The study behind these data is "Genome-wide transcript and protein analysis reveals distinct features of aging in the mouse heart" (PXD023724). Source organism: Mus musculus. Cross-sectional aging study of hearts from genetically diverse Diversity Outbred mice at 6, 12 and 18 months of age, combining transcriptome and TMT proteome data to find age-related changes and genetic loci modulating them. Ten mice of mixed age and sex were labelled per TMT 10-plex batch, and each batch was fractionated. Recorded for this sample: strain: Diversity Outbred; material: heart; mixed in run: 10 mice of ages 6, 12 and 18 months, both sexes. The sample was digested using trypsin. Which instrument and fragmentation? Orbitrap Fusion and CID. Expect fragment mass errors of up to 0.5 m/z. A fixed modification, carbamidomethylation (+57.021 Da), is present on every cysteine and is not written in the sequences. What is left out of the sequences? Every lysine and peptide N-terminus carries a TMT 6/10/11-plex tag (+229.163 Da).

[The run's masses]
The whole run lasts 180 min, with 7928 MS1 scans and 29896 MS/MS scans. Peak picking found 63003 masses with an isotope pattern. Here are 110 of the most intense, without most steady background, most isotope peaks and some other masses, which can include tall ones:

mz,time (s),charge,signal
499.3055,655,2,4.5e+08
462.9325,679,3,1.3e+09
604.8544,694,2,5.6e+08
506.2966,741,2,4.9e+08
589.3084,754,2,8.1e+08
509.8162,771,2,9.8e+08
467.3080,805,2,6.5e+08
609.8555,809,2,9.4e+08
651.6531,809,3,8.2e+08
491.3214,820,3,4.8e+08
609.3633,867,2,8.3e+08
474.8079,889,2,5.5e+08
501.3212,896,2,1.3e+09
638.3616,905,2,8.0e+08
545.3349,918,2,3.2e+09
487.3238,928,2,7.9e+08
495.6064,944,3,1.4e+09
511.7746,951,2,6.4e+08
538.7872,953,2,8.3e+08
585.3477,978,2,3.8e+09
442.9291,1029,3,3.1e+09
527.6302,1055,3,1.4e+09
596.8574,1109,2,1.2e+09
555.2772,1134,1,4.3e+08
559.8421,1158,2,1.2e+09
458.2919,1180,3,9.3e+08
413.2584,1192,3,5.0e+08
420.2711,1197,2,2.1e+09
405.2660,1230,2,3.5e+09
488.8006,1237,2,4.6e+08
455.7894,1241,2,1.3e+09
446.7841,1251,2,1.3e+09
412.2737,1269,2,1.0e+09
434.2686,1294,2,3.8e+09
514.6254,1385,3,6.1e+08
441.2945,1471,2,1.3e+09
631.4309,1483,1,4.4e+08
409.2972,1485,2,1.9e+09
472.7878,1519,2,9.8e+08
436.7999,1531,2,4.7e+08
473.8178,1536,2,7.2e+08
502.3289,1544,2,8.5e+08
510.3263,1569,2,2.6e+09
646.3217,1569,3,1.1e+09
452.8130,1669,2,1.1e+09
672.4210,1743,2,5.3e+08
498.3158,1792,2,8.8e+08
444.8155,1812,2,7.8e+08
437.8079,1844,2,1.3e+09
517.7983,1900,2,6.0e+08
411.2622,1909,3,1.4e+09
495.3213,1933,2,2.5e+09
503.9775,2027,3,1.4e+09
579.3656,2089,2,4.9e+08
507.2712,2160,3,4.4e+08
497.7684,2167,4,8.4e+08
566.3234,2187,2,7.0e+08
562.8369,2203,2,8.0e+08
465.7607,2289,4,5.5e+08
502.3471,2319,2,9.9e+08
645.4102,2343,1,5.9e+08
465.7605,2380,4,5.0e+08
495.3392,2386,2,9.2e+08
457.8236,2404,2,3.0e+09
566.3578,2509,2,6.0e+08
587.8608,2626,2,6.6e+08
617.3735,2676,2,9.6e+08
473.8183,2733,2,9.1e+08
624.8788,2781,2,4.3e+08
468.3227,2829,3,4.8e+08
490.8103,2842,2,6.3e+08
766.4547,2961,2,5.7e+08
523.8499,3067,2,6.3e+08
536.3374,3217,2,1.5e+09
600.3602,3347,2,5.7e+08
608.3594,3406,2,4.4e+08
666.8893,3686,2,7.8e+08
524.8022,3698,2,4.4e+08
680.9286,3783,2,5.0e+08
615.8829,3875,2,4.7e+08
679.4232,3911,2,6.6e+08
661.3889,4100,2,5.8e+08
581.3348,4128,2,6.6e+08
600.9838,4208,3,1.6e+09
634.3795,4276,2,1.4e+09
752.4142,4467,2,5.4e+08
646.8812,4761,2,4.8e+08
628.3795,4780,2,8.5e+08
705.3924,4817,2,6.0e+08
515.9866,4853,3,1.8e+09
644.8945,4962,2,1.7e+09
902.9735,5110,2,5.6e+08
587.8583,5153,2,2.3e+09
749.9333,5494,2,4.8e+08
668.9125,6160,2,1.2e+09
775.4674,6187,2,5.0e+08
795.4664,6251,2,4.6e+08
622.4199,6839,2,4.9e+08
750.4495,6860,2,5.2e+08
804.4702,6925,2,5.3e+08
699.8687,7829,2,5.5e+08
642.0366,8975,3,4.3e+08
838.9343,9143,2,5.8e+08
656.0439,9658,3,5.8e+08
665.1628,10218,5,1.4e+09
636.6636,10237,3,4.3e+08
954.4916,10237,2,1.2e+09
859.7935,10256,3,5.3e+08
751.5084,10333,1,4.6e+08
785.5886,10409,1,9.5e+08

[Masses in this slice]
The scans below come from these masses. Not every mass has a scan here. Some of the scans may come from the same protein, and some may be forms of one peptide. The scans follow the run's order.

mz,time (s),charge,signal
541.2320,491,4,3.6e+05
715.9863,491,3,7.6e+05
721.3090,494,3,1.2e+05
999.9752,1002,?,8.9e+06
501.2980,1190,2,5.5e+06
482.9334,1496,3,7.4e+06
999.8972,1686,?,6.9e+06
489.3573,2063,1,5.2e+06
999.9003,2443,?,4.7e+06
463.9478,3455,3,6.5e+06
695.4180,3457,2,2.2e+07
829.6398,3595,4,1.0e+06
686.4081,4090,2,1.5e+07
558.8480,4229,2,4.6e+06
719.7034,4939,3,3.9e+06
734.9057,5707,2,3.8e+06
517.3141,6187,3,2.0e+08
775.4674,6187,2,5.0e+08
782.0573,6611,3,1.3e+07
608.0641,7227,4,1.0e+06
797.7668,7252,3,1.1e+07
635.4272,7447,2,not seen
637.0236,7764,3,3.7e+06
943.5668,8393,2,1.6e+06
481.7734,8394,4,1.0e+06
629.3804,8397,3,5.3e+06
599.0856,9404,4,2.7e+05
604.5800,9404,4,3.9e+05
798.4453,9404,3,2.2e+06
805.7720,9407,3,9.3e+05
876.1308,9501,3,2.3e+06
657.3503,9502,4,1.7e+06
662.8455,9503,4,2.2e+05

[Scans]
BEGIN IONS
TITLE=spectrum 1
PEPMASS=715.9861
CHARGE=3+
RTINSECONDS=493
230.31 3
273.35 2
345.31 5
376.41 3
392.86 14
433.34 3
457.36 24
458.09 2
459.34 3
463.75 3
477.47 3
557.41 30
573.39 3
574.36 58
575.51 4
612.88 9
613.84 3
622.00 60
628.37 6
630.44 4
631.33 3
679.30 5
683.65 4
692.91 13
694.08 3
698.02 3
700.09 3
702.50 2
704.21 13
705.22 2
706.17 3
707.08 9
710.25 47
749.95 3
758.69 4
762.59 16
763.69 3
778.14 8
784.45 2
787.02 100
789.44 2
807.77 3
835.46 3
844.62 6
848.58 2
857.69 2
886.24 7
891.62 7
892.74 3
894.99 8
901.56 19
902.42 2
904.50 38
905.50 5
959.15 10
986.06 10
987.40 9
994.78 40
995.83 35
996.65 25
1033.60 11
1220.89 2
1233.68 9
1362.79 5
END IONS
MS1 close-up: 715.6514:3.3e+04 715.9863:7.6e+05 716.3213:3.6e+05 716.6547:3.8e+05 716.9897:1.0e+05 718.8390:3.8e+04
Peptide: none found

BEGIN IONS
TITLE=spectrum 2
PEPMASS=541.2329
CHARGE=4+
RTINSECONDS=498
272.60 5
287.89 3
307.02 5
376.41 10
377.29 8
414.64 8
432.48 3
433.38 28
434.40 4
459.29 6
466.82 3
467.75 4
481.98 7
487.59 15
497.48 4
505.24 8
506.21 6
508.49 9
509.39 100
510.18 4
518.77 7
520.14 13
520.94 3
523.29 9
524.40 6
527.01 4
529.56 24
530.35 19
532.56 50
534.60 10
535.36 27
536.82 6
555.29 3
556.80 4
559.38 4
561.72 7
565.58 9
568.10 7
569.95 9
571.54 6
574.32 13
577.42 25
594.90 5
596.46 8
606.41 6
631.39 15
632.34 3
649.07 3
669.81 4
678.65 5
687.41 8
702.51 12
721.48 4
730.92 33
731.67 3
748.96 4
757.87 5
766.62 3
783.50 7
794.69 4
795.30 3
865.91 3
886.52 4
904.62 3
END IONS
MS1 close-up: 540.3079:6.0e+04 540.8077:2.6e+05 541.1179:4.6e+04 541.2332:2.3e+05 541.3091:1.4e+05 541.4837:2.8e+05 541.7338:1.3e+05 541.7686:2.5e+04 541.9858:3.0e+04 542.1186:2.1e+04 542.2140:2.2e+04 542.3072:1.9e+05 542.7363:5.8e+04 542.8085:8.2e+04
Peptide: DNDGASDEAEEGGSQGK and a calcium ion in place of two protons (+37.947 Da), position not fixed by the fragments, 90%
From: Protein phosphatase 1B (Ppm1b, Q99NF7)
Annotated peaks: y12²⁺ = 730.92 | y2 = 433.38 | b4 = 631.39 | b3 = 574.32 | b5 = 702.51 | y1 = 376.41 | b8-H2O²⁺ = 508.49 | y9²⁺ = 565.58 | y11²⁺ = 687.41 | b2 = 459.29 | y2 isotope = 434.40 | b4 isotope = 632.34

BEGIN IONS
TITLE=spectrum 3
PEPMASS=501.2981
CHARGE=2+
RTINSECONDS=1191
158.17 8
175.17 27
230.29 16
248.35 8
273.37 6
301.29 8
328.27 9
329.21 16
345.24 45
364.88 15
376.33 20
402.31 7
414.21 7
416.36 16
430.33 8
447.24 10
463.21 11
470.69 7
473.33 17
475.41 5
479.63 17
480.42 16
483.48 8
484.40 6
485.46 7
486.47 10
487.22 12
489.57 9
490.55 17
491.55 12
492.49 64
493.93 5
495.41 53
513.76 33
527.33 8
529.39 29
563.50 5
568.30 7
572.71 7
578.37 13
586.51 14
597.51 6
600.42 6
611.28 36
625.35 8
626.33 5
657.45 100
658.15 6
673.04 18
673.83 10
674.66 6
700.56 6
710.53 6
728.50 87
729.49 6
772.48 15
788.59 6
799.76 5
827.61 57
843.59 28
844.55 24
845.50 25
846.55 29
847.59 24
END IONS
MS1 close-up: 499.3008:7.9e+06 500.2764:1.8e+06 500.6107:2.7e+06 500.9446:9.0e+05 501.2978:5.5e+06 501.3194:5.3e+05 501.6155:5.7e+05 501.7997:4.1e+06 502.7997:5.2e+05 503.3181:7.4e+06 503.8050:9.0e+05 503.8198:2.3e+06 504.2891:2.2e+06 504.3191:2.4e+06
Peptide: DALQAVR, 99%
From: Signal recognition particle subunit SRP68 (Srp68, Q8BMA6)
Annotated peaks: y6 = 657.45 | b5 = 728.50 | parent-H2O²⁺ = 492.49 | b6 = 827.61 | y3 or b1 = 345.24 | b3 = 529.39 | y1 = 175.17 | y4 = 473.33 | b2 = 416.36 | y5 = 586.51 | y3-NH3 = 328.27 | y1-NH3 = 158.17 | a5 = 700.56 | b5 isotope = 729.49 | b5-H2O = 710.53

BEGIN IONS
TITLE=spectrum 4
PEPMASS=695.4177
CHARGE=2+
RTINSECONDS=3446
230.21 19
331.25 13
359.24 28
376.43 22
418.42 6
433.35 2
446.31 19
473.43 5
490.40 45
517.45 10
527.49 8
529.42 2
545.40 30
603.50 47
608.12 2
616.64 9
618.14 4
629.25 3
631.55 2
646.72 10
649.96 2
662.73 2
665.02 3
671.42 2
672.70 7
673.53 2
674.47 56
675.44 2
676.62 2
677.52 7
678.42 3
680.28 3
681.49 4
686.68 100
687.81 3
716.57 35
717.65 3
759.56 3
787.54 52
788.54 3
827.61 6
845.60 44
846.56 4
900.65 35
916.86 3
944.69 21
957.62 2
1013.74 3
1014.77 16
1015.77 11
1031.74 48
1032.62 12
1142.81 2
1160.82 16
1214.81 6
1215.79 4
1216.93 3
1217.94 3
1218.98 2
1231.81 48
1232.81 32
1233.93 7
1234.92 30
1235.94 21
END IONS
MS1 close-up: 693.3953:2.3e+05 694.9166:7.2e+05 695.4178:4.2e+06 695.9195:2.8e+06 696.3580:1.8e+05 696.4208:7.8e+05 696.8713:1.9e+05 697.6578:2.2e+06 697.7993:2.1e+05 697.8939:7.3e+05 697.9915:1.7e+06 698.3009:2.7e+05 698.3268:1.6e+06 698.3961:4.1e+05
Peptide: ESVEIINK, 99%
From: Ornithine aminotransferase, mitochondrial (Oat, P29758)
Annotated peaks: parent-H2O²⁺ = 686.68 | b4 = 674.47 | b5 = 787.54 | y7 = 1031.74 | y3 = 603.50 | y2 = 490.40 | y5 = 845.60 | y4 = 716.57 | b6 = 900.65 | b3 = 545.40 | b1 = 359.24 | y1 = 376.43 | y6 = 944.69 | b2 = 446.31 | b7 or y7-NH3 = 1014.77 | a1 = 331.25 | y7 isotope = 1032.62 | a3 = 517.45 | b3-H2O = 527.49 | y5-H2O = 827.61 | a2 = 418.42 | y5 isotope = 846.56 | a5 = 759.56 | y7-H2O = 1013.74 | b5 isotope = 788.54 | y4 isotope = 717.65 | b4 isotope = 675.44

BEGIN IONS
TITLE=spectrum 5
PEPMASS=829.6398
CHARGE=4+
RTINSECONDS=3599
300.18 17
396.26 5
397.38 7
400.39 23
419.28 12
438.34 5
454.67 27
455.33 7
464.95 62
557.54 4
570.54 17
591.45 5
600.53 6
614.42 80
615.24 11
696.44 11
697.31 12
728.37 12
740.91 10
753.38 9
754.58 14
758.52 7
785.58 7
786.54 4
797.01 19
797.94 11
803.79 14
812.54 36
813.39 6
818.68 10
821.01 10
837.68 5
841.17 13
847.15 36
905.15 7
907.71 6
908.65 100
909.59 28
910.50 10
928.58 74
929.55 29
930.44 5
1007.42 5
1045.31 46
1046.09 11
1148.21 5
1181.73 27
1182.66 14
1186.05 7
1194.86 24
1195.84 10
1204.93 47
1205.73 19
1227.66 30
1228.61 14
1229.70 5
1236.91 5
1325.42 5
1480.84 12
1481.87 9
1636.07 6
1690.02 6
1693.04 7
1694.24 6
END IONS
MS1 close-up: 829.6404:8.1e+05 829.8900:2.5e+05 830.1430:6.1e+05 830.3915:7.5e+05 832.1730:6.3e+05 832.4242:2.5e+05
Peptide: GLP[Oxidation]GPP[Oxidation]GAP[Oxidation]GPQGFQGPP[Oxidation]GEP[Oxidation]GEP[Oxidation]GGSGPMGPR, 30%
From: Collagen alpha-1(I) chain (Col1a1, P11087), if the peptide is right
Annotated peaks: b8 = 908.65 | y6 = 614.42 | y10 = 928.58 | y10²⁺ = 464.95 | y25²⁺ = 1204.93 | b20²⁺ = 1045.31 | b16²⁺ = 847.15 | y17²⁺ = 812.54 | y13 = 1227.66 | y10 isotope = 929.55 | b8 isotope = 909.59 | b23²⁺ = 1194.86 | b2 = 400.39 | b4 = 570.54 | b14²⁺ = 754.58 | y13 isotope = 1228.61 | y18²⁺ = 841.17 | y6 isotope = 615.24 | b15²⁺ = 818.68 | y8 = 758.52 | y19²⁺ = 905.15 | b16 = 1693.04 | b15 = 1636.07 | b7 = 837.68 | y28²⁺ = 1325.42 | y24²⁺ = 1148.21 | y5 = 557.54

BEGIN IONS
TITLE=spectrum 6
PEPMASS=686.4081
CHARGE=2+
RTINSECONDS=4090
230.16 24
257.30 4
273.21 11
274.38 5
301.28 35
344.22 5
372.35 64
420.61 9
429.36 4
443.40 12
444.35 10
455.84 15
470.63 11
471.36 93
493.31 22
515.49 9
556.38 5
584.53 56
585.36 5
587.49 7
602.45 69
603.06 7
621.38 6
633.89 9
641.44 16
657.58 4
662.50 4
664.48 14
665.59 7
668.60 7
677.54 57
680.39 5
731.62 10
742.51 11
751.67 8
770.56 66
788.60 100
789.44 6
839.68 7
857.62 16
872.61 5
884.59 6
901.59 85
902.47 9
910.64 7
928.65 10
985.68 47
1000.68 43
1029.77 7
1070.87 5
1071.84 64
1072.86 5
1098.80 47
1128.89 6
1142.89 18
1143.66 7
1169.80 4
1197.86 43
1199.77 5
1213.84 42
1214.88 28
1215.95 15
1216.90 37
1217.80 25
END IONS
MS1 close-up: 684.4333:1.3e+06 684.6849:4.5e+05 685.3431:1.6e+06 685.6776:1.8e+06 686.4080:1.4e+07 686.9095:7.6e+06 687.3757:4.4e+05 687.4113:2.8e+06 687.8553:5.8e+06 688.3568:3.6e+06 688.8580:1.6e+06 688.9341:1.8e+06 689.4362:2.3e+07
Peptide: AAVLGESAGLVR, 99%
From: Inter-alpha-trypsin inhibitor heavy chain H1 (Itih1, Q61702)
Annotated peaks: y8 = 788.60 | b3 = 471.36 | y9 = 901.59 | y6 = 602.45 | b6 = 770.56 | b2 = 372.35 | y11 = 1071.84 | parent-H2O²⁺ = 677.54 | b4 = 584.53 | b9 = 985.68 | b10 = 1098.80 | y10 = 1000.68 | b11 = 1197.86 | b1 = 301.28 | b5 = 641.44 | b7 = 857.62 | a3 = 443.40 | a1 = 273.21 | b8 = 928.65 | y7 = 731.62 | y4 = 444.35 | y9 isotope = 902.47 | y5 = 515.49 | b8-H2O = 910.64 | b7-H2O = 839.68 | y9-NH3 = 884.59 | y8 isotope = 789.44 | a2 = 344.22 | y11 isotope = 1072.86 | y2-NH3 = 257.30 | a11 = 1169.80

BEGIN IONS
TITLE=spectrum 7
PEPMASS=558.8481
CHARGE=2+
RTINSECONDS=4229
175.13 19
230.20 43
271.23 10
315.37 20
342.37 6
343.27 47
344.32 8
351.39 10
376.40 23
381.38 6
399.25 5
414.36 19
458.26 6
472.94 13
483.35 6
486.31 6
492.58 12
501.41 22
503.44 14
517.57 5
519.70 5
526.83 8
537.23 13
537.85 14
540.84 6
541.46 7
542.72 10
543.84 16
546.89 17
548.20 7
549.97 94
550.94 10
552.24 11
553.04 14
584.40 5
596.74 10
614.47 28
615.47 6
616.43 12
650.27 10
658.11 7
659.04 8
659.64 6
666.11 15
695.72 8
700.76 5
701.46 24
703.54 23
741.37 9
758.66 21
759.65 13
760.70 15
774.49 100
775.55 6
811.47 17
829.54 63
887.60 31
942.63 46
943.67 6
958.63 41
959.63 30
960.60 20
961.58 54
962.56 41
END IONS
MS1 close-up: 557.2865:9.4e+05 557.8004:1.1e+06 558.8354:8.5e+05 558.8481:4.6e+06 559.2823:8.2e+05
Peptide: LASLSQLR, 99%
From: Leucine-rich single-pass membrane protein 2 (Lsmem2, A0A571BE98)
Annotated peaks: y7 = 774.49 | parent-H2O²⁺ = 549.97 | b6 = 829.54 | b1 = 343.27 | b7 = 942.63 | b4 = 614.47 | b5 = 701.46 | y6 = 703.54 | b3 = 501.41 | a1 = 315.37 | y1 = 175.13 | b2 = 414.36 | b6-H2O = 811.47 | y4 = 503.44 | y5 = 616.43 | y2-NH3 = 271.23 | y4-NH3 = 486.31 | b7 isotope = 943.67 | b3-H2O = 483.35 | y7 isotope = 775.55 | b4 isotope = 615.47 | y3-NH3 = 399.25

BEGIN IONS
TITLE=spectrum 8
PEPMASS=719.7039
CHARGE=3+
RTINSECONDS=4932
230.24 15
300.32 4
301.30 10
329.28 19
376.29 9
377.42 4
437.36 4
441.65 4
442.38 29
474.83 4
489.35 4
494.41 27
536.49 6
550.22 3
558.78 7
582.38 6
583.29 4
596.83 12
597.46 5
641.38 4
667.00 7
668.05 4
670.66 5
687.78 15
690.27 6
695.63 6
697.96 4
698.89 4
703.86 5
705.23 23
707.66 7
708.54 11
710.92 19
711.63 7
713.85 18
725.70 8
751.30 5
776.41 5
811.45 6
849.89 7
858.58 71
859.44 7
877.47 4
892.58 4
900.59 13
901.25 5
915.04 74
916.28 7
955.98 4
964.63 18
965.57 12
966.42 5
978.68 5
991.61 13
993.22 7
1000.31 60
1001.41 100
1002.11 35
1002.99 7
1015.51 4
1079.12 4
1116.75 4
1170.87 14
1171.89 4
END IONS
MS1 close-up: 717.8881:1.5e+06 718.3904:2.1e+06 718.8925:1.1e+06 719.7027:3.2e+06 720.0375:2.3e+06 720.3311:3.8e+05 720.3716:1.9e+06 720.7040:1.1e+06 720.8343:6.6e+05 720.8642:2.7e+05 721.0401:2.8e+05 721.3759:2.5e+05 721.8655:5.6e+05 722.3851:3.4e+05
Peptide: VLPMNTGVEAGETACK with a sodium ion in place of a proton (+21.982 Da) (unlocalised), 90%
From: Ornithine aminotransferase, mitochondrial (Oat, P29758)
Annotated peaks: y15²⁺ = 915.04 | y14²⁺ = 858.58 | b2 = 442.38 | y7²⁺ = 494.41 | b1 = 329.28 | parent-H2O³⁺ = 713.85 | y11²⁺ = 687.78 | y4 = 708.54 | a1 = 301.30 | y1 = 376.29 | b12²⁺ = 725.70 | y8²⁺ = 558.78 | y2 = 536.49 | b14²⁺ = 811.45

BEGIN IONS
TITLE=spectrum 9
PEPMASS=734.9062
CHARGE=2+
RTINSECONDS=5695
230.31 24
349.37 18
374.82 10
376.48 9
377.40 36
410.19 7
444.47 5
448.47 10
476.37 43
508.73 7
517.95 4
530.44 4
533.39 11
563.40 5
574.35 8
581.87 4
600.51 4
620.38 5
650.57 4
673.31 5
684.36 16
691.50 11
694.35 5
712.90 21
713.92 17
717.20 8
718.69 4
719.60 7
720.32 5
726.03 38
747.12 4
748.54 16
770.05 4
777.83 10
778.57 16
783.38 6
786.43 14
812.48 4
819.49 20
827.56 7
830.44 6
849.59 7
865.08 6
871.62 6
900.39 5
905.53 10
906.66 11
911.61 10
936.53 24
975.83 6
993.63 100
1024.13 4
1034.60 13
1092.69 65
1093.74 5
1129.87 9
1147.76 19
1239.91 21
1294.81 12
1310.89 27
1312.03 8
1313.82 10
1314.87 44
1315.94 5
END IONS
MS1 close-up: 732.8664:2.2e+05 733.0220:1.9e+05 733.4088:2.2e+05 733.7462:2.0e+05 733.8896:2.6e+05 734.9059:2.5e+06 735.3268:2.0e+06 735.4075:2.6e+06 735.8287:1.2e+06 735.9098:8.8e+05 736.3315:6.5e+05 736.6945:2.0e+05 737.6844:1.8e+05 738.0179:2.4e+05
Peptide: FVGSAGASQLFR, 99%
From: Mitochondrial pyruvate carrier 2 (Mpc2, Q9D023)
Annotated peaks: y10 = 993.63 | y11 = 1092.69 | b2 = 476.37 | parent-H2O²⁺ = 726.03 | b1 = 377.40 | y9 = 936.53 | b7 = 819.49 | b10 = 1147.76 | a1 = 349.37 | b6 = 748.54 | y7 = 778.57 | b9 = 1034.60 | b11 = 1294.81 | b5 = 691.50 | b8 = 906.66 | b3 = 533.39 | a2 = 448.47 | y8 = 849.59 | y11 isotope = 1093.74 | b4 = 620.38 | y4 = 563.40 | y5 = 650.57

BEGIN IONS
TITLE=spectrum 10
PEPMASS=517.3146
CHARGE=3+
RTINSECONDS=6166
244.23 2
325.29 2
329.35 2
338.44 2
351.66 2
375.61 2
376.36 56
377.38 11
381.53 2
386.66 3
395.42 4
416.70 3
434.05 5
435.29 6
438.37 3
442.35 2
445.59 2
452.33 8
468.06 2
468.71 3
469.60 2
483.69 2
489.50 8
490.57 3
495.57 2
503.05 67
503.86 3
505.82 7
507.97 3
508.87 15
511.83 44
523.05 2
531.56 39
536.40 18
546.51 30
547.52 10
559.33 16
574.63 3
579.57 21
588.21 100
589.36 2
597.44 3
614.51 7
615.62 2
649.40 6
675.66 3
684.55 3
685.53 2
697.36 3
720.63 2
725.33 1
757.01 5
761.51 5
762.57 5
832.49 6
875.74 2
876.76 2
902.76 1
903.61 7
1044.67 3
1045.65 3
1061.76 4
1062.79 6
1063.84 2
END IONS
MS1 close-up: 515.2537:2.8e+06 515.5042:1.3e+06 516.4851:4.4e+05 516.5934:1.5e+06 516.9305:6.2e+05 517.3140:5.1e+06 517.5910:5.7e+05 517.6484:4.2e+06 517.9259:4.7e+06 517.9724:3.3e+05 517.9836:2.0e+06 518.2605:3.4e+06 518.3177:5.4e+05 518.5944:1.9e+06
Peptide: VITAFNEGLK, 99%
From: Hemoglobin subunit beta-2 (Hbb-b2, P02089) (or a close relative)
Annotated peaks: b9²⁺ = 588.21 | b7²⁺ = 503.05 | y1 = 376.36 | b8²⁺ = 531.56 | y3 = 546.51 | y1 isotope = 377.38 | y3 isotope = 547.52 | y2 = 489.50 | b4 = 614.51 | b5 = 761.51 | y5²⁺ = 395.42 | b8 = 1061.76 | b8-NH3 = 1044.67 | y2 isotope = 490.57 | b6²⁺ = 438.37 | b4 isotope = 615.62 | b2 = 442.35 | b6 = 875.74 | b1 = 329.35

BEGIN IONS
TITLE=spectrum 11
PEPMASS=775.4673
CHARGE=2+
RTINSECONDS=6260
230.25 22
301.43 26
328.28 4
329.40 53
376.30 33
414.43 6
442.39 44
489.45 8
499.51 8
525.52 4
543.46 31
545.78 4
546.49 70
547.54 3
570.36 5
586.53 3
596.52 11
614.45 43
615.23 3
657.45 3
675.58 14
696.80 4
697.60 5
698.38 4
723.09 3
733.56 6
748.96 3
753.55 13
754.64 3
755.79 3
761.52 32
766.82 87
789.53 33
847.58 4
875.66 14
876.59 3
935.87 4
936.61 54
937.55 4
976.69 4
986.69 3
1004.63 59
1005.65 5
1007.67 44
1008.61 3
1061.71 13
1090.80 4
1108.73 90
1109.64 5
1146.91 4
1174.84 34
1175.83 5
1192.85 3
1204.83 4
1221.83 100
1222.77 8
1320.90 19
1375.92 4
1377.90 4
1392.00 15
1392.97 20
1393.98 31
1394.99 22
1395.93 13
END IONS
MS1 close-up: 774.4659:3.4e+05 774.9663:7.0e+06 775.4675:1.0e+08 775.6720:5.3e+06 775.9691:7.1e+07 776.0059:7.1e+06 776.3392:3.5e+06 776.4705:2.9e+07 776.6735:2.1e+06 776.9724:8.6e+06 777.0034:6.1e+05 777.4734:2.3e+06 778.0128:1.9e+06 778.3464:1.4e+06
The same neutral mass as scan 10, at another charge, but 2 min later. Shared peaks include that scan's b2, b4, b5, b6, b8, y1, y2 and y3.
Peptide: VITAFNEGLK, 99%
From: Hemoglobin subunit beta-2 (Hbb-b2, P02089) (or a close relative)
Annotated peaks: y9 = 1221.83 | y8 = 1108.73 | parent-H2O²⁺ = 766.82 | y3 = 546.49 | b7 = 1004.63 | y6 = 936.61 | b1 = 329.40 | y7 = 1007.67 | b2 = 442.39 | b4 = 614.45 | b9 = 1174.84 | y1 = 376.30 | y5 = 789.53 | b5 = 761.52 | b3 = 543.46 | a1 = 301.43 | b6 = 875.66 | y4 = 675.58 | b8 = 1061.71 | b4-H2O = 596.52 | y2 = 489.45 | y9 isotope = 1222.77 | a5 = 733.56 | a2 = 414.43 | b7 isotope = 1005.65 | b9 isotope = 1175.83 | y8 isotope = 1109.64 | y6 isotope = 937.55 | b3-H2O = 525.52 | y9-NH3 = 1204.83 | y8-H2O = 1090.80 | a7 = 976.69 | a6 = 847.58 | y3 isotope = 547.54 | b6 isotope = 876.59 | b7-H2O = 986.69 | y7 isotope = 1008.61 | y4-H2O = 657.45 | a4 = 586.53

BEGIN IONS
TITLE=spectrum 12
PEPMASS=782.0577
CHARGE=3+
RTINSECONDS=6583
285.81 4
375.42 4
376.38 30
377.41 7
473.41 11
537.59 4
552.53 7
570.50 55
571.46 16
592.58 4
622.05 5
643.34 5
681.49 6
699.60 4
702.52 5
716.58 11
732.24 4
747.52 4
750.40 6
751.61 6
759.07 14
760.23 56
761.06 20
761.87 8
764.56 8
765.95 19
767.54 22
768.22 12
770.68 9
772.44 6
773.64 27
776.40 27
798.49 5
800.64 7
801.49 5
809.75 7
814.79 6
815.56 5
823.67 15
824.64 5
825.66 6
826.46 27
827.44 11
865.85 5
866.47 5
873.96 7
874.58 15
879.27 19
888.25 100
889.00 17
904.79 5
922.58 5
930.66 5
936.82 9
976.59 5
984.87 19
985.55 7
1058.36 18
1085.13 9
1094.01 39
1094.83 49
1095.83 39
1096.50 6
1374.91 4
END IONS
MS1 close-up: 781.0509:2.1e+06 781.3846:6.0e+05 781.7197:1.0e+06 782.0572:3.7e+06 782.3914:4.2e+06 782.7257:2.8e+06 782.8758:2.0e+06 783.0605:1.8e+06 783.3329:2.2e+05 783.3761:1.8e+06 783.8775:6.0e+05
Peptide: unidentified

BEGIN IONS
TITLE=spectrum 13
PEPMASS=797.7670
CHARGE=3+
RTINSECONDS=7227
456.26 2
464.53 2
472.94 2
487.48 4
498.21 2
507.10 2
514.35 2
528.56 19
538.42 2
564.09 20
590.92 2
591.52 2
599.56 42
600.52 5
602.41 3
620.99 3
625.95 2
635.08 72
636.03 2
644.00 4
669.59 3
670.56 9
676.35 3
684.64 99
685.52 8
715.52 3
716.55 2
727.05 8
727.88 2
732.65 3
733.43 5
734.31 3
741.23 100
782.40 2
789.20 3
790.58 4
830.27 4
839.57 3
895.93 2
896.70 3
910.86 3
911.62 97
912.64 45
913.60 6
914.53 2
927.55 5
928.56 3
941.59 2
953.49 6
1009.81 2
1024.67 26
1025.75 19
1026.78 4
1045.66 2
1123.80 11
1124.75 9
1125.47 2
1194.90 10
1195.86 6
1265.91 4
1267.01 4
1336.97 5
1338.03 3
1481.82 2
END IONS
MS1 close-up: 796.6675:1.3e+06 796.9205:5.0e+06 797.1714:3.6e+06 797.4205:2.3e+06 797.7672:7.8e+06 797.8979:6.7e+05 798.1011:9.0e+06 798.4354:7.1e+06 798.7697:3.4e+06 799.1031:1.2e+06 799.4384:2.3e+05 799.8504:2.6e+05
Peptide: NYPEGHQAAAVLPVLDLAQR, 99%
From: NADH dehydrogenase [ubiquinone] flavoprotein 2, mitochondrial (Ndufv2, Q9D6J6)
Annotated peaks: b12²⁺ = 741.23 | b11²⁺ = 684.64 | y8 = 911.62 | b10²⁺ = 635.08 | y8 isotope = 912.64 | b9²⁺ = 599.56 | y9 = 1024.67 | b8²⁺ = 564.09 | y9 isotope = 1025.75 | b7²⁺ = 528.56 | y10 = 1123.80 | y11 = 1194.90 | y10 isotope = 1124.75 | y11 isotope = 1195.86 | y13 = 1336.97 | b6 = 927.55 | b4 = 733.43 | y4 = 487.48 | y12 = 1265.91 | b5 = 790.58 | y5 = 602.41 | b6 isotope = 928.56 | y6 = 715.52 | y13 isotope = 1338.03 | b17²⁺ = 1009.81

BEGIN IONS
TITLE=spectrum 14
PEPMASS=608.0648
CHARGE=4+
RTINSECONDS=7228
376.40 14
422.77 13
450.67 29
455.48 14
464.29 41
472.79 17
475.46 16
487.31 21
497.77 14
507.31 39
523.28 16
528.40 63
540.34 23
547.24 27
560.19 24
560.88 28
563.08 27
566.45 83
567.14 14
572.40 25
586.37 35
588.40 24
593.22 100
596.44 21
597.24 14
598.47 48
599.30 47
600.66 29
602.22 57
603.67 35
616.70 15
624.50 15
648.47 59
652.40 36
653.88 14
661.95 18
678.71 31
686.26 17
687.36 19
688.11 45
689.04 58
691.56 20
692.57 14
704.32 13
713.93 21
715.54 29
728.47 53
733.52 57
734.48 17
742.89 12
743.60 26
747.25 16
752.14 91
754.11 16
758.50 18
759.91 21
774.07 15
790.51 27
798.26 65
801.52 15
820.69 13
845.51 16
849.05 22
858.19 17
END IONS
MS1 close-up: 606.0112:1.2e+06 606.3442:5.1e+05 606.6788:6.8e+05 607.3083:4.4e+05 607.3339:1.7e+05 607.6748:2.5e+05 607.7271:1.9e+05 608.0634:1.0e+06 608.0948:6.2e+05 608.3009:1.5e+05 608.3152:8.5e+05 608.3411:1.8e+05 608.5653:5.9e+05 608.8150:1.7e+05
Peptide: no confident match

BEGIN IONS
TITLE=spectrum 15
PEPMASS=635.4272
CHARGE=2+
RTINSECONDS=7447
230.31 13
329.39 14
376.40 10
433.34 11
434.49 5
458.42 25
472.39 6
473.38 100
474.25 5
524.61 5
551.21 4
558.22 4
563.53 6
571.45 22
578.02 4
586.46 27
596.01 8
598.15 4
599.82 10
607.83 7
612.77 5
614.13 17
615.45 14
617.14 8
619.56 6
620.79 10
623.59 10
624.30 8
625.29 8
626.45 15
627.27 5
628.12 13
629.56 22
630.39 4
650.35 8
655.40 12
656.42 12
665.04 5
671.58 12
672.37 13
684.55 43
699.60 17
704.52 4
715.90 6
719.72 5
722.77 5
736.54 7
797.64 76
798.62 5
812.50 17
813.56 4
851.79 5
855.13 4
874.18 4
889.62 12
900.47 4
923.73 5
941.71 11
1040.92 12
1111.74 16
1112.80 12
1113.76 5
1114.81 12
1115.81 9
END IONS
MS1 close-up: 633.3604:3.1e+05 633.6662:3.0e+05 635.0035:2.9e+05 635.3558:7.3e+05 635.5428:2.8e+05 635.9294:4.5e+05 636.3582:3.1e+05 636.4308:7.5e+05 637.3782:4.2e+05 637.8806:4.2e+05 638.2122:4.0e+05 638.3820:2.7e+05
Peptide: VELLLPK, 90%; or VEILIPK, 10%
From: Mitochondrial pyruvate carrier 2 (Mpc2, Q9D023) (or a close relative)
Annotated peaks under the best match: y2 = 473.38 | b5 = 797.64 | b4 = 684.55 | y3 = 586.46 | b2 = 458.42 | b3 = 571.45 | y4 = 699.60 | parent-H2O²⁺ = 626.45 | b1 = 329.39 | y6 = 941.71 | y1 = 376.40 | y2 isotope = 474.25 | b5 isotope = 798.62 | y6-H2O = 923.73

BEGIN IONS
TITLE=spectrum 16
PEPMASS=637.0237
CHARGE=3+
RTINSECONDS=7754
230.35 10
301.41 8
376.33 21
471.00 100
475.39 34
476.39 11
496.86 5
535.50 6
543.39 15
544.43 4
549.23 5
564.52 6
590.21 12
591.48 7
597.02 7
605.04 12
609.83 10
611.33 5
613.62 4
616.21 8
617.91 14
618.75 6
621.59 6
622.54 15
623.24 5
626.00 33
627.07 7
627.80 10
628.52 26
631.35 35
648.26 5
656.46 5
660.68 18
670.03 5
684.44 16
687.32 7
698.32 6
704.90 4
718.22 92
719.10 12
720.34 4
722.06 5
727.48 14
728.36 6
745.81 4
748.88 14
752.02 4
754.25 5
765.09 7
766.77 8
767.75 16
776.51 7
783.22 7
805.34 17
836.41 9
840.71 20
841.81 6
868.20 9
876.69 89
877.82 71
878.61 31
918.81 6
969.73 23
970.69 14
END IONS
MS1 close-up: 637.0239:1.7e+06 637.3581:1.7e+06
Peptide: ALELAIEAGAEDVK with a sodium ion in place of a proton (+21.982 Da) (unlocalised), 90%
From: Translational activator of cytochrome c oxidase 1 (Taco1, Q8K0Z7)
Annotated peaks: y7²⁺ = 471.00 | b12²⁺ = 718.22 | parent-H2O³⁺ = 631.35 | y2 = 475.39 | b7 = 969.73 | y1 = 376.33 | b6 = 840.71 | b11²⁺ = 660.68 | y13²⁺ = 805.34 | b13²⁺ = 767.75 | b3 = 543.39 | b7 isotope = 970.69 | y12²⁺ = 748.88 | b5 = 727.48 | y2 isotope = 476.39 | y10²⁺ = 627.80 | b5 isotope = 728.36 | b6 isotope = 841.81 | y8²⁺ = 535.50 | b4 = 656.46 | b3 isotope = 544.43

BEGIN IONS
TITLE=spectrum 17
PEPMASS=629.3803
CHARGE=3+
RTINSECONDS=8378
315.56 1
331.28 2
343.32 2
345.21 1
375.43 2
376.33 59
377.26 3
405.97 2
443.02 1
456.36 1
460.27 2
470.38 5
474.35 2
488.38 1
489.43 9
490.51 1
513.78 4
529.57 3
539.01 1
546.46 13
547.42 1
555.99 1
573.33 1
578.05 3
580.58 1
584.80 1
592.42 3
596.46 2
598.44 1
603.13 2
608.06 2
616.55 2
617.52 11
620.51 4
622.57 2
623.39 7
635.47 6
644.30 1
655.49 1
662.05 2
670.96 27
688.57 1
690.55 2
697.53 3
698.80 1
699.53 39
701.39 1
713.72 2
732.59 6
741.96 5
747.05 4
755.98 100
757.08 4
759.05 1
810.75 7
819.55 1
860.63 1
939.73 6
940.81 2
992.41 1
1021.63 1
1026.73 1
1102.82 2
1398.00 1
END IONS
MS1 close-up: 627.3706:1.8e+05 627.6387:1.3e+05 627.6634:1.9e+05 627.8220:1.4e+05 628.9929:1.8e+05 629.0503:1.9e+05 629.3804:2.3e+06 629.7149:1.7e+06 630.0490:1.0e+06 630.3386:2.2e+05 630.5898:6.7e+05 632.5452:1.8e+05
Peptide: ILGLAIESQDAGIK, 99%
From: Synaptosomal-associated protein 23 (Snap23, O09044)
Annotated peaks: b13²⁺ = 755.98 | y1 = 376.33 | b12²⁺ = 699.53 | b11²⁺ = 670.96 | y3 = 546.46 | y4 = 617.52 | y2 = 489.43 | b6 = 810.75 | y5 = 732.59 | b10²⁺ = 635.47 | b7 = 939.73 | b7²⁺ = 470.38 | b13-H2O²⁺ = 747.05 | b5 = 697.53 | b9²⁺ = 578.05 | y1 isotope = 377.26 | b12-H2O²⁺ = 690.55 | b1 = 343.32 | b11-H2O²⁺ = 662.05 | y7²⁺ = 474.35 | b7 isotope = 940.81 | y2 isotope = 490.51 | b8 = 1026.73 | y3 isotope = 547.42

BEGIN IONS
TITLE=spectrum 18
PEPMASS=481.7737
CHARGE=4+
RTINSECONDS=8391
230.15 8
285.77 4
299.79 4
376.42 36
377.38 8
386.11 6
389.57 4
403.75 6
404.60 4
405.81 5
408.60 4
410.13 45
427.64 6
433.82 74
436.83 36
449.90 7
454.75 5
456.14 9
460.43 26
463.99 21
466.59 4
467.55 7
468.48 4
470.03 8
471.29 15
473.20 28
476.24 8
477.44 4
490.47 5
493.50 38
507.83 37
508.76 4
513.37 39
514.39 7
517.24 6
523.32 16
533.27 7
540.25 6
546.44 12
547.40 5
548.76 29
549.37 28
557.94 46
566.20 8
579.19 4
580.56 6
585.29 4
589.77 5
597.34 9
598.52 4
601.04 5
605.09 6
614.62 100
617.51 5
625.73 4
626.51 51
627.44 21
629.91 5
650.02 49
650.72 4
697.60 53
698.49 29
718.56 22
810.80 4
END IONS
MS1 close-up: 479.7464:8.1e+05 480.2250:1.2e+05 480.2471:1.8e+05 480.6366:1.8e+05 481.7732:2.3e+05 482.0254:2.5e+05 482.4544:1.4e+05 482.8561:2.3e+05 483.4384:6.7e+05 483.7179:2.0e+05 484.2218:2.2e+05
Relative to scan 17, the neutral mass is about 37.95 Da heavier. The peaks in common include scan 17's b5, y1, y3 and y4. Shifted by that mass, divided by the ion's charge: scan 17's b12²⁺ to 718.56, y7²⁺ to 493.50.
Peptide: ILGLAIESQDAGIK + a calcium ion in place of two protons (+37.947 Da) (site open), 90%
From: Synaptosomal-associated protein 23 (Snap23, O09044)
Annotated peaks: y9²⁺ = 614.62 | b5 = 697.60 | b4 = 626.51 | y10²⁺ = 650.02 | y8²⁺ = 557.94 | b3 = 513.37 | y7²⁺ = 493.50 | y1 = 376.42 | b5 isotope = 698.49 | b12²⁺ = 718.56 | b4 isotope = 627.44 | y2-H2O = 471.29 | y3 = 546.44 | b2 = 456.14 | y1 isotope = 377.38 | b3 isotope = 514.39 | y4 = 617.51 | y3 isotope = 547.40

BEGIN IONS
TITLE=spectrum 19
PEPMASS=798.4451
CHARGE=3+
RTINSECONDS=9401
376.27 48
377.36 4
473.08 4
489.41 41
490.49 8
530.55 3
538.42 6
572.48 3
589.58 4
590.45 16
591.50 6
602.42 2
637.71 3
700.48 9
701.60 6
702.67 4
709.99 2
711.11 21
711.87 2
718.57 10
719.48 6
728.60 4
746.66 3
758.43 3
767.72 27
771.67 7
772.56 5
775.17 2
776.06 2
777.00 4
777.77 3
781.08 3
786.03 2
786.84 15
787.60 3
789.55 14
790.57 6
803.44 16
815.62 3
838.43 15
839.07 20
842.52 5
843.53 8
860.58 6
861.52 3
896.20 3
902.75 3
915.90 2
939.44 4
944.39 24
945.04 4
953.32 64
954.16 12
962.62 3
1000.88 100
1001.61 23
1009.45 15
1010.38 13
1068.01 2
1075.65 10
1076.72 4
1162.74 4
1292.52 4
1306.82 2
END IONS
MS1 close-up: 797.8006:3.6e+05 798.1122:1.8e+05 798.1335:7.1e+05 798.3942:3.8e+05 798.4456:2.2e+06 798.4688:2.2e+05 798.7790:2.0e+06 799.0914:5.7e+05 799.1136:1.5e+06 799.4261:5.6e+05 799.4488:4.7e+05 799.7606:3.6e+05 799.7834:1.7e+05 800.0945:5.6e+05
Peptide: LDAQASFLSEELAAQTIK, 99%
From: Inter-alpha-trypsin inhibitor heavy chain H1 (Itih1, Q61702)
Annotated peaks: b17-H2O²⁺ = 1000.88 | b16²⁺ = 953.32 | y1 = 376.27 | y2 = 489.41 | b12²⁺ = 767.72 | b11²⁺ = 711.11 | y3 = 590.45 | b14²⁺ = 838.43 | b17²⁺ = 1009.45 | y5 = 789.55 | y4 = 718.57 | b8 = 1075.65 | y4-H2O or a5 = 700.48 | y6-NH3 = 843.53 | y2 isotope = 490.49 | y6 = 860.58 | y4 isotope = 719.48 | y5 isotope = 790.57 | y3 isotope = 591.50 | y1 isotope = 377.36 | b8 isotope = 1076.72 | b9 = 1162.74 | b5 = 728.60 | b6 = 815.62 | y6 isotope = 861.52 | b7 = 962.62 | y3-H2O = 572.48

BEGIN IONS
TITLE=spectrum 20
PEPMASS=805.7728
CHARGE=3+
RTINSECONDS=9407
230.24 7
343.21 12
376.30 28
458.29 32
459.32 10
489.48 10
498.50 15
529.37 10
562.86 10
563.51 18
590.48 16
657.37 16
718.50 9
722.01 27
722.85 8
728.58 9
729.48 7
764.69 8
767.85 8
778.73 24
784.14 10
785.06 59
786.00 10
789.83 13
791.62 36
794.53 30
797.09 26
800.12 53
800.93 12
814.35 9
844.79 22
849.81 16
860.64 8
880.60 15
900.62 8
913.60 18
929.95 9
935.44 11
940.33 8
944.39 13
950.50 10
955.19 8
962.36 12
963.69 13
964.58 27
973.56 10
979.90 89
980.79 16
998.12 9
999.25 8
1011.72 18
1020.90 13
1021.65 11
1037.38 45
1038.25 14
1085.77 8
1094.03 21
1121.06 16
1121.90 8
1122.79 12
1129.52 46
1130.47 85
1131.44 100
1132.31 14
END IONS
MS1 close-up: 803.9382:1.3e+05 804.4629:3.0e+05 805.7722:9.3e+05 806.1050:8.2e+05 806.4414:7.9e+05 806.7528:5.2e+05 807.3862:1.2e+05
Relative to scan 19, this peptide measures about 21.98 Da heavier. Shared peaks include scan 19's b5, b7, y1, y2, y3, y4 and y6. Moved by the same mass, divided by the ion's charge: that scan's b11²⁺ to 722.01, b12²⁺ to 778.73, b14²⁺ to 849.81, b17²⁺ to 1020.90.
Peptide: LDAQASFLSEELAAQTIK with a sodium ion in place of a proton (+21.982 Da); the site is not settled, 90%
From: Inter-alpha-trypsin inhibitor heavy chain H1 (Itih1, Q61702)
Annotated peaks: y16²⁺ = 979.90 | parent-H2O³⁺ = 800.12 | y17²⁺ = 1037.38 | b2 = 458.29 | y1 = 376.30 | b11²⁺ = 722.01 | b12²⁺ = 778.73 | y13²⁺ = 844.79 | b15²⁺ = 913.60 | b17-H2O²⁺ = 1011.72 | b4 or b10²⁺ = 657.37 | y3 = 590.48 | b14²⁺ = 849.81 | y15²⁺ or b7-H2O = 944.39 | b17²⁺ = 1020.90 | b7 = 962.36 | b1 = 343.21 | b2 isotope = 459.32 | y2 = 489.48 | b3 = 529.37 | y7 = 973.56 | y4 = 718.50 | b5 = 728.58 | y6 = 860.64 | b16-H2O²⁺ = 955.19 | y8-NH3 = 1085.77

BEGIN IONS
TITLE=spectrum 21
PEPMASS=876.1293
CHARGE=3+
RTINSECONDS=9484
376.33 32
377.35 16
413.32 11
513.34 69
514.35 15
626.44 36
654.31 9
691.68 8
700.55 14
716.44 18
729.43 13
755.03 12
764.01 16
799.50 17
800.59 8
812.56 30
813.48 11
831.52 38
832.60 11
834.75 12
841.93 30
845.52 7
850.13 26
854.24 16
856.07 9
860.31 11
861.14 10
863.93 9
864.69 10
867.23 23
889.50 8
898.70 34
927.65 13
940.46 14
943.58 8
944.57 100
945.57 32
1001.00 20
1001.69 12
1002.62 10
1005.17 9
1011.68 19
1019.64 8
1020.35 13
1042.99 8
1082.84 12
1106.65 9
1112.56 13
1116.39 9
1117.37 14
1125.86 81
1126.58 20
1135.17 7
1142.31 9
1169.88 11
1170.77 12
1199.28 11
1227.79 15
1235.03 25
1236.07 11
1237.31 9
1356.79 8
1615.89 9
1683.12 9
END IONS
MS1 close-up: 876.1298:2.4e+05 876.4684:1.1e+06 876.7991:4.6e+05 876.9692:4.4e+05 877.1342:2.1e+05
Peptide: FPLEDIPADETSAAQWLHK, 99%
From: 1-acyl-sn-glycerol-3-phosphate acyltransferase gamma (Agpat3, Q9D517)
Annotated peaks: b6 = 944.57 | y18²⁺ = 1125.86 | y2 = 513.34 | b5 = 831.52 | y3 = 626.44 | y14²⁺ = 898.70 | y1 = 376.33 | b6 isotope = 945.57 | y13²⁺ = 841.93 | y4 = 812.56 | b16²⁺ = 1001.00 | y6 = 1011.68 | b4 = 716.44 | b13-H2O²⁺ = 799.50 | b12-H2O²⁺ = 764.01 | y2 isotope = 514.35 | b9 = 1227.79 | y10²⁺ = 700.55 | y5 = 940.46 | b8 = 1112.56 | b11²⁺ = 729.43 | b5 isotope = 832.60 | b13 = 1615.89 | b10 = 1356.79 | y14-H2O²⁺ = 889.50 | y10-H2O²⁺ = 691.68

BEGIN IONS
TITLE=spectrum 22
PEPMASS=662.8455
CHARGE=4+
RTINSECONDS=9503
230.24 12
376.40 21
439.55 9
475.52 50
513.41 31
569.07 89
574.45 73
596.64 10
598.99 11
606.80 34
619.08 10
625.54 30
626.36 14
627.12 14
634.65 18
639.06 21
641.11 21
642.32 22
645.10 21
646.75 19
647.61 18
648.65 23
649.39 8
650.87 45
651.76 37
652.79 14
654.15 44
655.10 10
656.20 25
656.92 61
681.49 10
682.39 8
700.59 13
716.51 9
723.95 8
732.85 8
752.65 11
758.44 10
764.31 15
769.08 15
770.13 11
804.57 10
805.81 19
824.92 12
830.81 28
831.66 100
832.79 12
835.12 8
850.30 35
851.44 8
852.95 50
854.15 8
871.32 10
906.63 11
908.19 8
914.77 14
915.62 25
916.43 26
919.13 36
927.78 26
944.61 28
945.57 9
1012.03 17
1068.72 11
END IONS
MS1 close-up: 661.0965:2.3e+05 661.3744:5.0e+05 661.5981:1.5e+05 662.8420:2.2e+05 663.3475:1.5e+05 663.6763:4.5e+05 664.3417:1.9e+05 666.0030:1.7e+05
Relative to scan 21, this peptide measures about 21.99 Da heavier. Shared peaks include scan 21's b4, b5, b6, y1, y2 and y10²⁺. Shifted by that mass, divided by the ion's charge: scan 21's b16²⁺ to 1012.03, y13²⁺ to 852.95.
Peptide: FPLEDIPADETSAAQWLHK and a sodium ion in place of a proton (+21.982 Da), position not fixed by the fragments, 90%
From: 1-acyl-sn-glycerol-3-phosphate acyltransferase gamma (Agpat3, Q9D517)
Annotated peaks: b5 = 831.66 | y13³⁺ = 569.07 | y13²⁺ = 852.95 | b15²⁺ = 919.13 | y14³⁺ = 606.80 | y2 = 513.41 | b9²⁺ = 625.54 | b6 = 944.61 | y1 = 376.40 | b16²⁺ = 1012.03 | y11²⁺ = 769.08 | y10²⁺ = 700.59 | b5 isotope = 832.79 | b17²⁺ = 1068.72 | y12²⁺ = 804.57 | b6 isotope = 945.57 | b4 = 716.51

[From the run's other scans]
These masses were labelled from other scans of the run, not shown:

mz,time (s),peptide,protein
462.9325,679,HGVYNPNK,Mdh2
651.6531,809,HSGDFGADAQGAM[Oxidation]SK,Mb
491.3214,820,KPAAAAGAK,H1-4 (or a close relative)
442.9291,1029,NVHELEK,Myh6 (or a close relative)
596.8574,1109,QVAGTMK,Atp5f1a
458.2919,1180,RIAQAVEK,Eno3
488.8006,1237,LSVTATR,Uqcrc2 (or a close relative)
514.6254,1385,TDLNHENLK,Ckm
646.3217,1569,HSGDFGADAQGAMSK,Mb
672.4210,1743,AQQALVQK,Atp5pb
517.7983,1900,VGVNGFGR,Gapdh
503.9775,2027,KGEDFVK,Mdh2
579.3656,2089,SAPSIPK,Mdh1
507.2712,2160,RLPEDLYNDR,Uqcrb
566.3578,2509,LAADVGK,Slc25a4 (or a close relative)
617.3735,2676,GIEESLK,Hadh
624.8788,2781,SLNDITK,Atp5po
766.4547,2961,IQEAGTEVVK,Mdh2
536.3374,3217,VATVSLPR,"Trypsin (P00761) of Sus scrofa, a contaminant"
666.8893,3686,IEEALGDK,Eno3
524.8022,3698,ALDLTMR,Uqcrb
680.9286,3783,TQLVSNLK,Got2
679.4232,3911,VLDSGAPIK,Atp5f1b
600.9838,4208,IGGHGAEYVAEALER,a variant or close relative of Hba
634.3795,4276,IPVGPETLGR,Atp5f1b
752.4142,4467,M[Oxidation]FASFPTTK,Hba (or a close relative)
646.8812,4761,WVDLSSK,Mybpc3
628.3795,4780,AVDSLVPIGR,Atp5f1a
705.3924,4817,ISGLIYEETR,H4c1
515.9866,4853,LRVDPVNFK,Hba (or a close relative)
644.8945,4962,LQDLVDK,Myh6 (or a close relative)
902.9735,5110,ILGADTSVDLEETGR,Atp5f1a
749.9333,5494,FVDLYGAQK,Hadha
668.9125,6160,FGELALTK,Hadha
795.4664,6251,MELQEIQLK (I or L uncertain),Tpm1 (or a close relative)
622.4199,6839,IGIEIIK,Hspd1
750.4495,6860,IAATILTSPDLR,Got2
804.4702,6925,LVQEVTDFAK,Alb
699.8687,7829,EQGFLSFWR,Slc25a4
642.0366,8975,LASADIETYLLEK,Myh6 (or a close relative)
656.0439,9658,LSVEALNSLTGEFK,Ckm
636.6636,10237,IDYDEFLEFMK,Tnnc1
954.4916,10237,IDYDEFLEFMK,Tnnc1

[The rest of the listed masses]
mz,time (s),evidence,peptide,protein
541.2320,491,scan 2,"DNDGASDEAEEGGSQGK, carrying a calcium ion in place of two protons (+37.947 Da) at an undetermined site",Ppm1b
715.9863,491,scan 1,unknown,-
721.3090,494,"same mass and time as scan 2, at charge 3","DNDGASDEAEEGGSQGK plus a calcium ion in place of two protons (+37.947 Da), site not determined",Ppm1b
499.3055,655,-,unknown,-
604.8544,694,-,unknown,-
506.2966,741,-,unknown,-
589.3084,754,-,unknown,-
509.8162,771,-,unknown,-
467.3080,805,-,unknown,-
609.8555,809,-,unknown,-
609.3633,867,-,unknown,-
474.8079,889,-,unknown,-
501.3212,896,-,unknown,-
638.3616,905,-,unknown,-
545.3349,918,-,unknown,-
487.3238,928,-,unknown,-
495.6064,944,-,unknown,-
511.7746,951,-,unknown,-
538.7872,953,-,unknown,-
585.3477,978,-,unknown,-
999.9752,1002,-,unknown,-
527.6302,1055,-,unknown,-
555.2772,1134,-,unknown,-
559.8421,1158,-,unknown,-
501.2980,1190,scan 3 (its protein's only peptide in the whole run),DALQAVR,Srp68 (rests on one peptide)
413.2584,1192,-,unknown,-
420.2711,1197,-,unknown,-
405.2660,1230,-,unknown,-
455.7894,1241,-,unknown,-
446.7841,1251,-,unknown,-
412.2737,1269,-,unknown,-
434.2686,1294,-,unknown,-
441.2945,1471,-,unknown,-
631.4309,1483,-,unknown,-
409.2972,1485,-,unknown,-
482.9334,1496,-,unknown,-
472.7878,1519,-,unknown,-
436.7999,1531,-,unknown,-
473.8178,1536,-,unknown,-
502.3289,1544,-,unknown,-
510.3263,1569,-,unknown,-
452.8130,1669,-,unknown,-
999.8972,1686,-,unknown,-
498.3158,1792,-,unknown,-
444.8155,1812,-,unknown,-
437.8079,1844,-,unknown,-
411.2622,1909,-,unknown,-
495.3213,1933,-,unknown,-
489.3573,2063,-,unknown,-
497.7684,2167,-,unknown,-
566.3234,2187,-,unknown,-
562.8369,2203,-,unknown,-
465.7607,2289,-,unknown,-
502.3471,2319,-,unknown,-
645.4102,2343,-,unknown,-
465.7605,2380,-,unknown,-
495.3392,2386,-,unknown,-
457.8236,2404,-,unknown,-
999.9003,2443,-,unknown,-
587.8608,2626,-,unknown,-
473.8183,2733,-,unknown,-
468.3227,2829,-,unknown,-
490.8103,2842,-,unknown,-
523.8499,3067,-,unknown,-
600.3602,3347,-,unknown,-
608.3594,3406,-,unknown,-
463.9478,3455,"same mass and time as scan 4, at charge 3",ESVEIINK,Oat
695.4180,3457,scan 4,ESVEIINK,Oat
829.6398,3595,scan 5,GLP[Oxidation]GPP[Oxidation]GAP[Oxidation]GPQGFQGPP[Oxidation]GEP[Oxidation]GEP[Oxidation]GGSGPMGPR (only a guess),"Col1a1, if the peptide is right"
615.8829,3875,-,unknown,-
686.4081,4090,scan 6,AAVLGESAGLVR,Itih1
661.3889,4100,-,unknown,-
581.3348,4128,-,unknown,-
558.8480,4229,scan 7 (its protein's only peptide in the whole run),LASLSQLR,Lsmem2 (rests on one peptide)
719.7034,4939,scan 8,VLPMNTGVEAGETACK with a sodium ion in place of a proton (+21.982 Da); the site is not settled,Oat
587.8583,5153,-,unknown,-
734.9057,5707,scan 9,FVGSAGASQLFR,Mpc2
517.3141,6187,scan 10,VITAFNEGLK,Hbb-b2 (or a close relative)
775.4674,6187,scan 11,VITAFNEGLK,Hbb-b2 (or a close relative)
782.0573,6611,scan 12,unknown,-
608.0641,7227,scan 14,unknown,-
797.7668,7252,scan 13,NYPEGHQAAAVLPVLDLAQR,Ndufv2
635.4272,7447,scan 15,VELLLPK,Mpc2 (or a close relative)
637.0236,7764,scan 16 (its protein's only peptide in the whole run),"ALELAIEAGAEDVK plus a sodium ion in place of a proton (+21.982 Da), site not determined",Taco1 (rests on one peptide)
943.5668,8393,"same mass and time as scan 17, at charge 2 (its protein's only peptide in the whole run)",ILGLAIESQDAGIK,Snap23 (rests on one peptide)
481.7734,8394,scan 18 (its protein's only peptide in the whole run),"ILGLAIESQDAGIK and a calcium ion in place of two protons (+37.947 Da), position not fixed by the fragments",Snap23 (rests on one peptide)
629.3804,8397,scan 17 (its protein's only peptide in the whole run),ILGLAIESQDAGIK,Snap23 (rests on one peptide)
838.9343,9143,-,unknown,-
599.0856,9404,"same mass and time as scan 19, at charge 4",LDAQASFLSEELAAQTIK,Itih1
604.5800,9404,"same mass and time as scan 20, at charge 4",LDAQASFLSEELAAQTIK with a sodium ion in place of a proton (+21.982 Da) (unlocalised),Itih1
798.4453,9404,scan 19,LDAQASFLSEELAAQTIK,Itih1
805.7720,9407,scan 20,"LDAQASFLSEELAAQTIK plus a sodium ion in place of a proton (+21.982 Da), site not determined",Itih1
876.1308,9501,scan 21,FPLEDIPADETSAAQWLHK,Agpat3
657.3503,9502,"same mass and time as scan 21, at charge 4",FPLEDIPADETSAAQWLHK,Agpat3
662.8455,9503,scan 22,FPLEDIPADETSAAQWLHK with a sodium ion in place of a proton (+21.982 Da); the site is not settled,Agpat3
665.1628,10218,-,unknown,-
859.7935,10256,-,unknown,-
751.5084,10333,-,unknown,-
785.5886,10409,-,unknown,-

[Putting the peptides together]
- Scans 4 and 8: 2 peptides of Ornithine aminotransferase, mitochondrial (Oat, P29758). These scans cover residues 136-151 and 427-434 of its 439 residues.
- Scans 6, 19 and 20: 2 peptides of Inter-alpha-trypsin inhibitor heavy chain H1 (Itih1, Q61702). These scans cover residues 123-134 and 202-219 of its 907 residues.
- Scans 9 and 15: 2 peptides of Mitochondrial pyruvate carrier 2 (Mpc2, Q9D023). These scans cover residues 20-26 and 102-113 of its 127 residues. 1 of the peptides could also come from a close relative.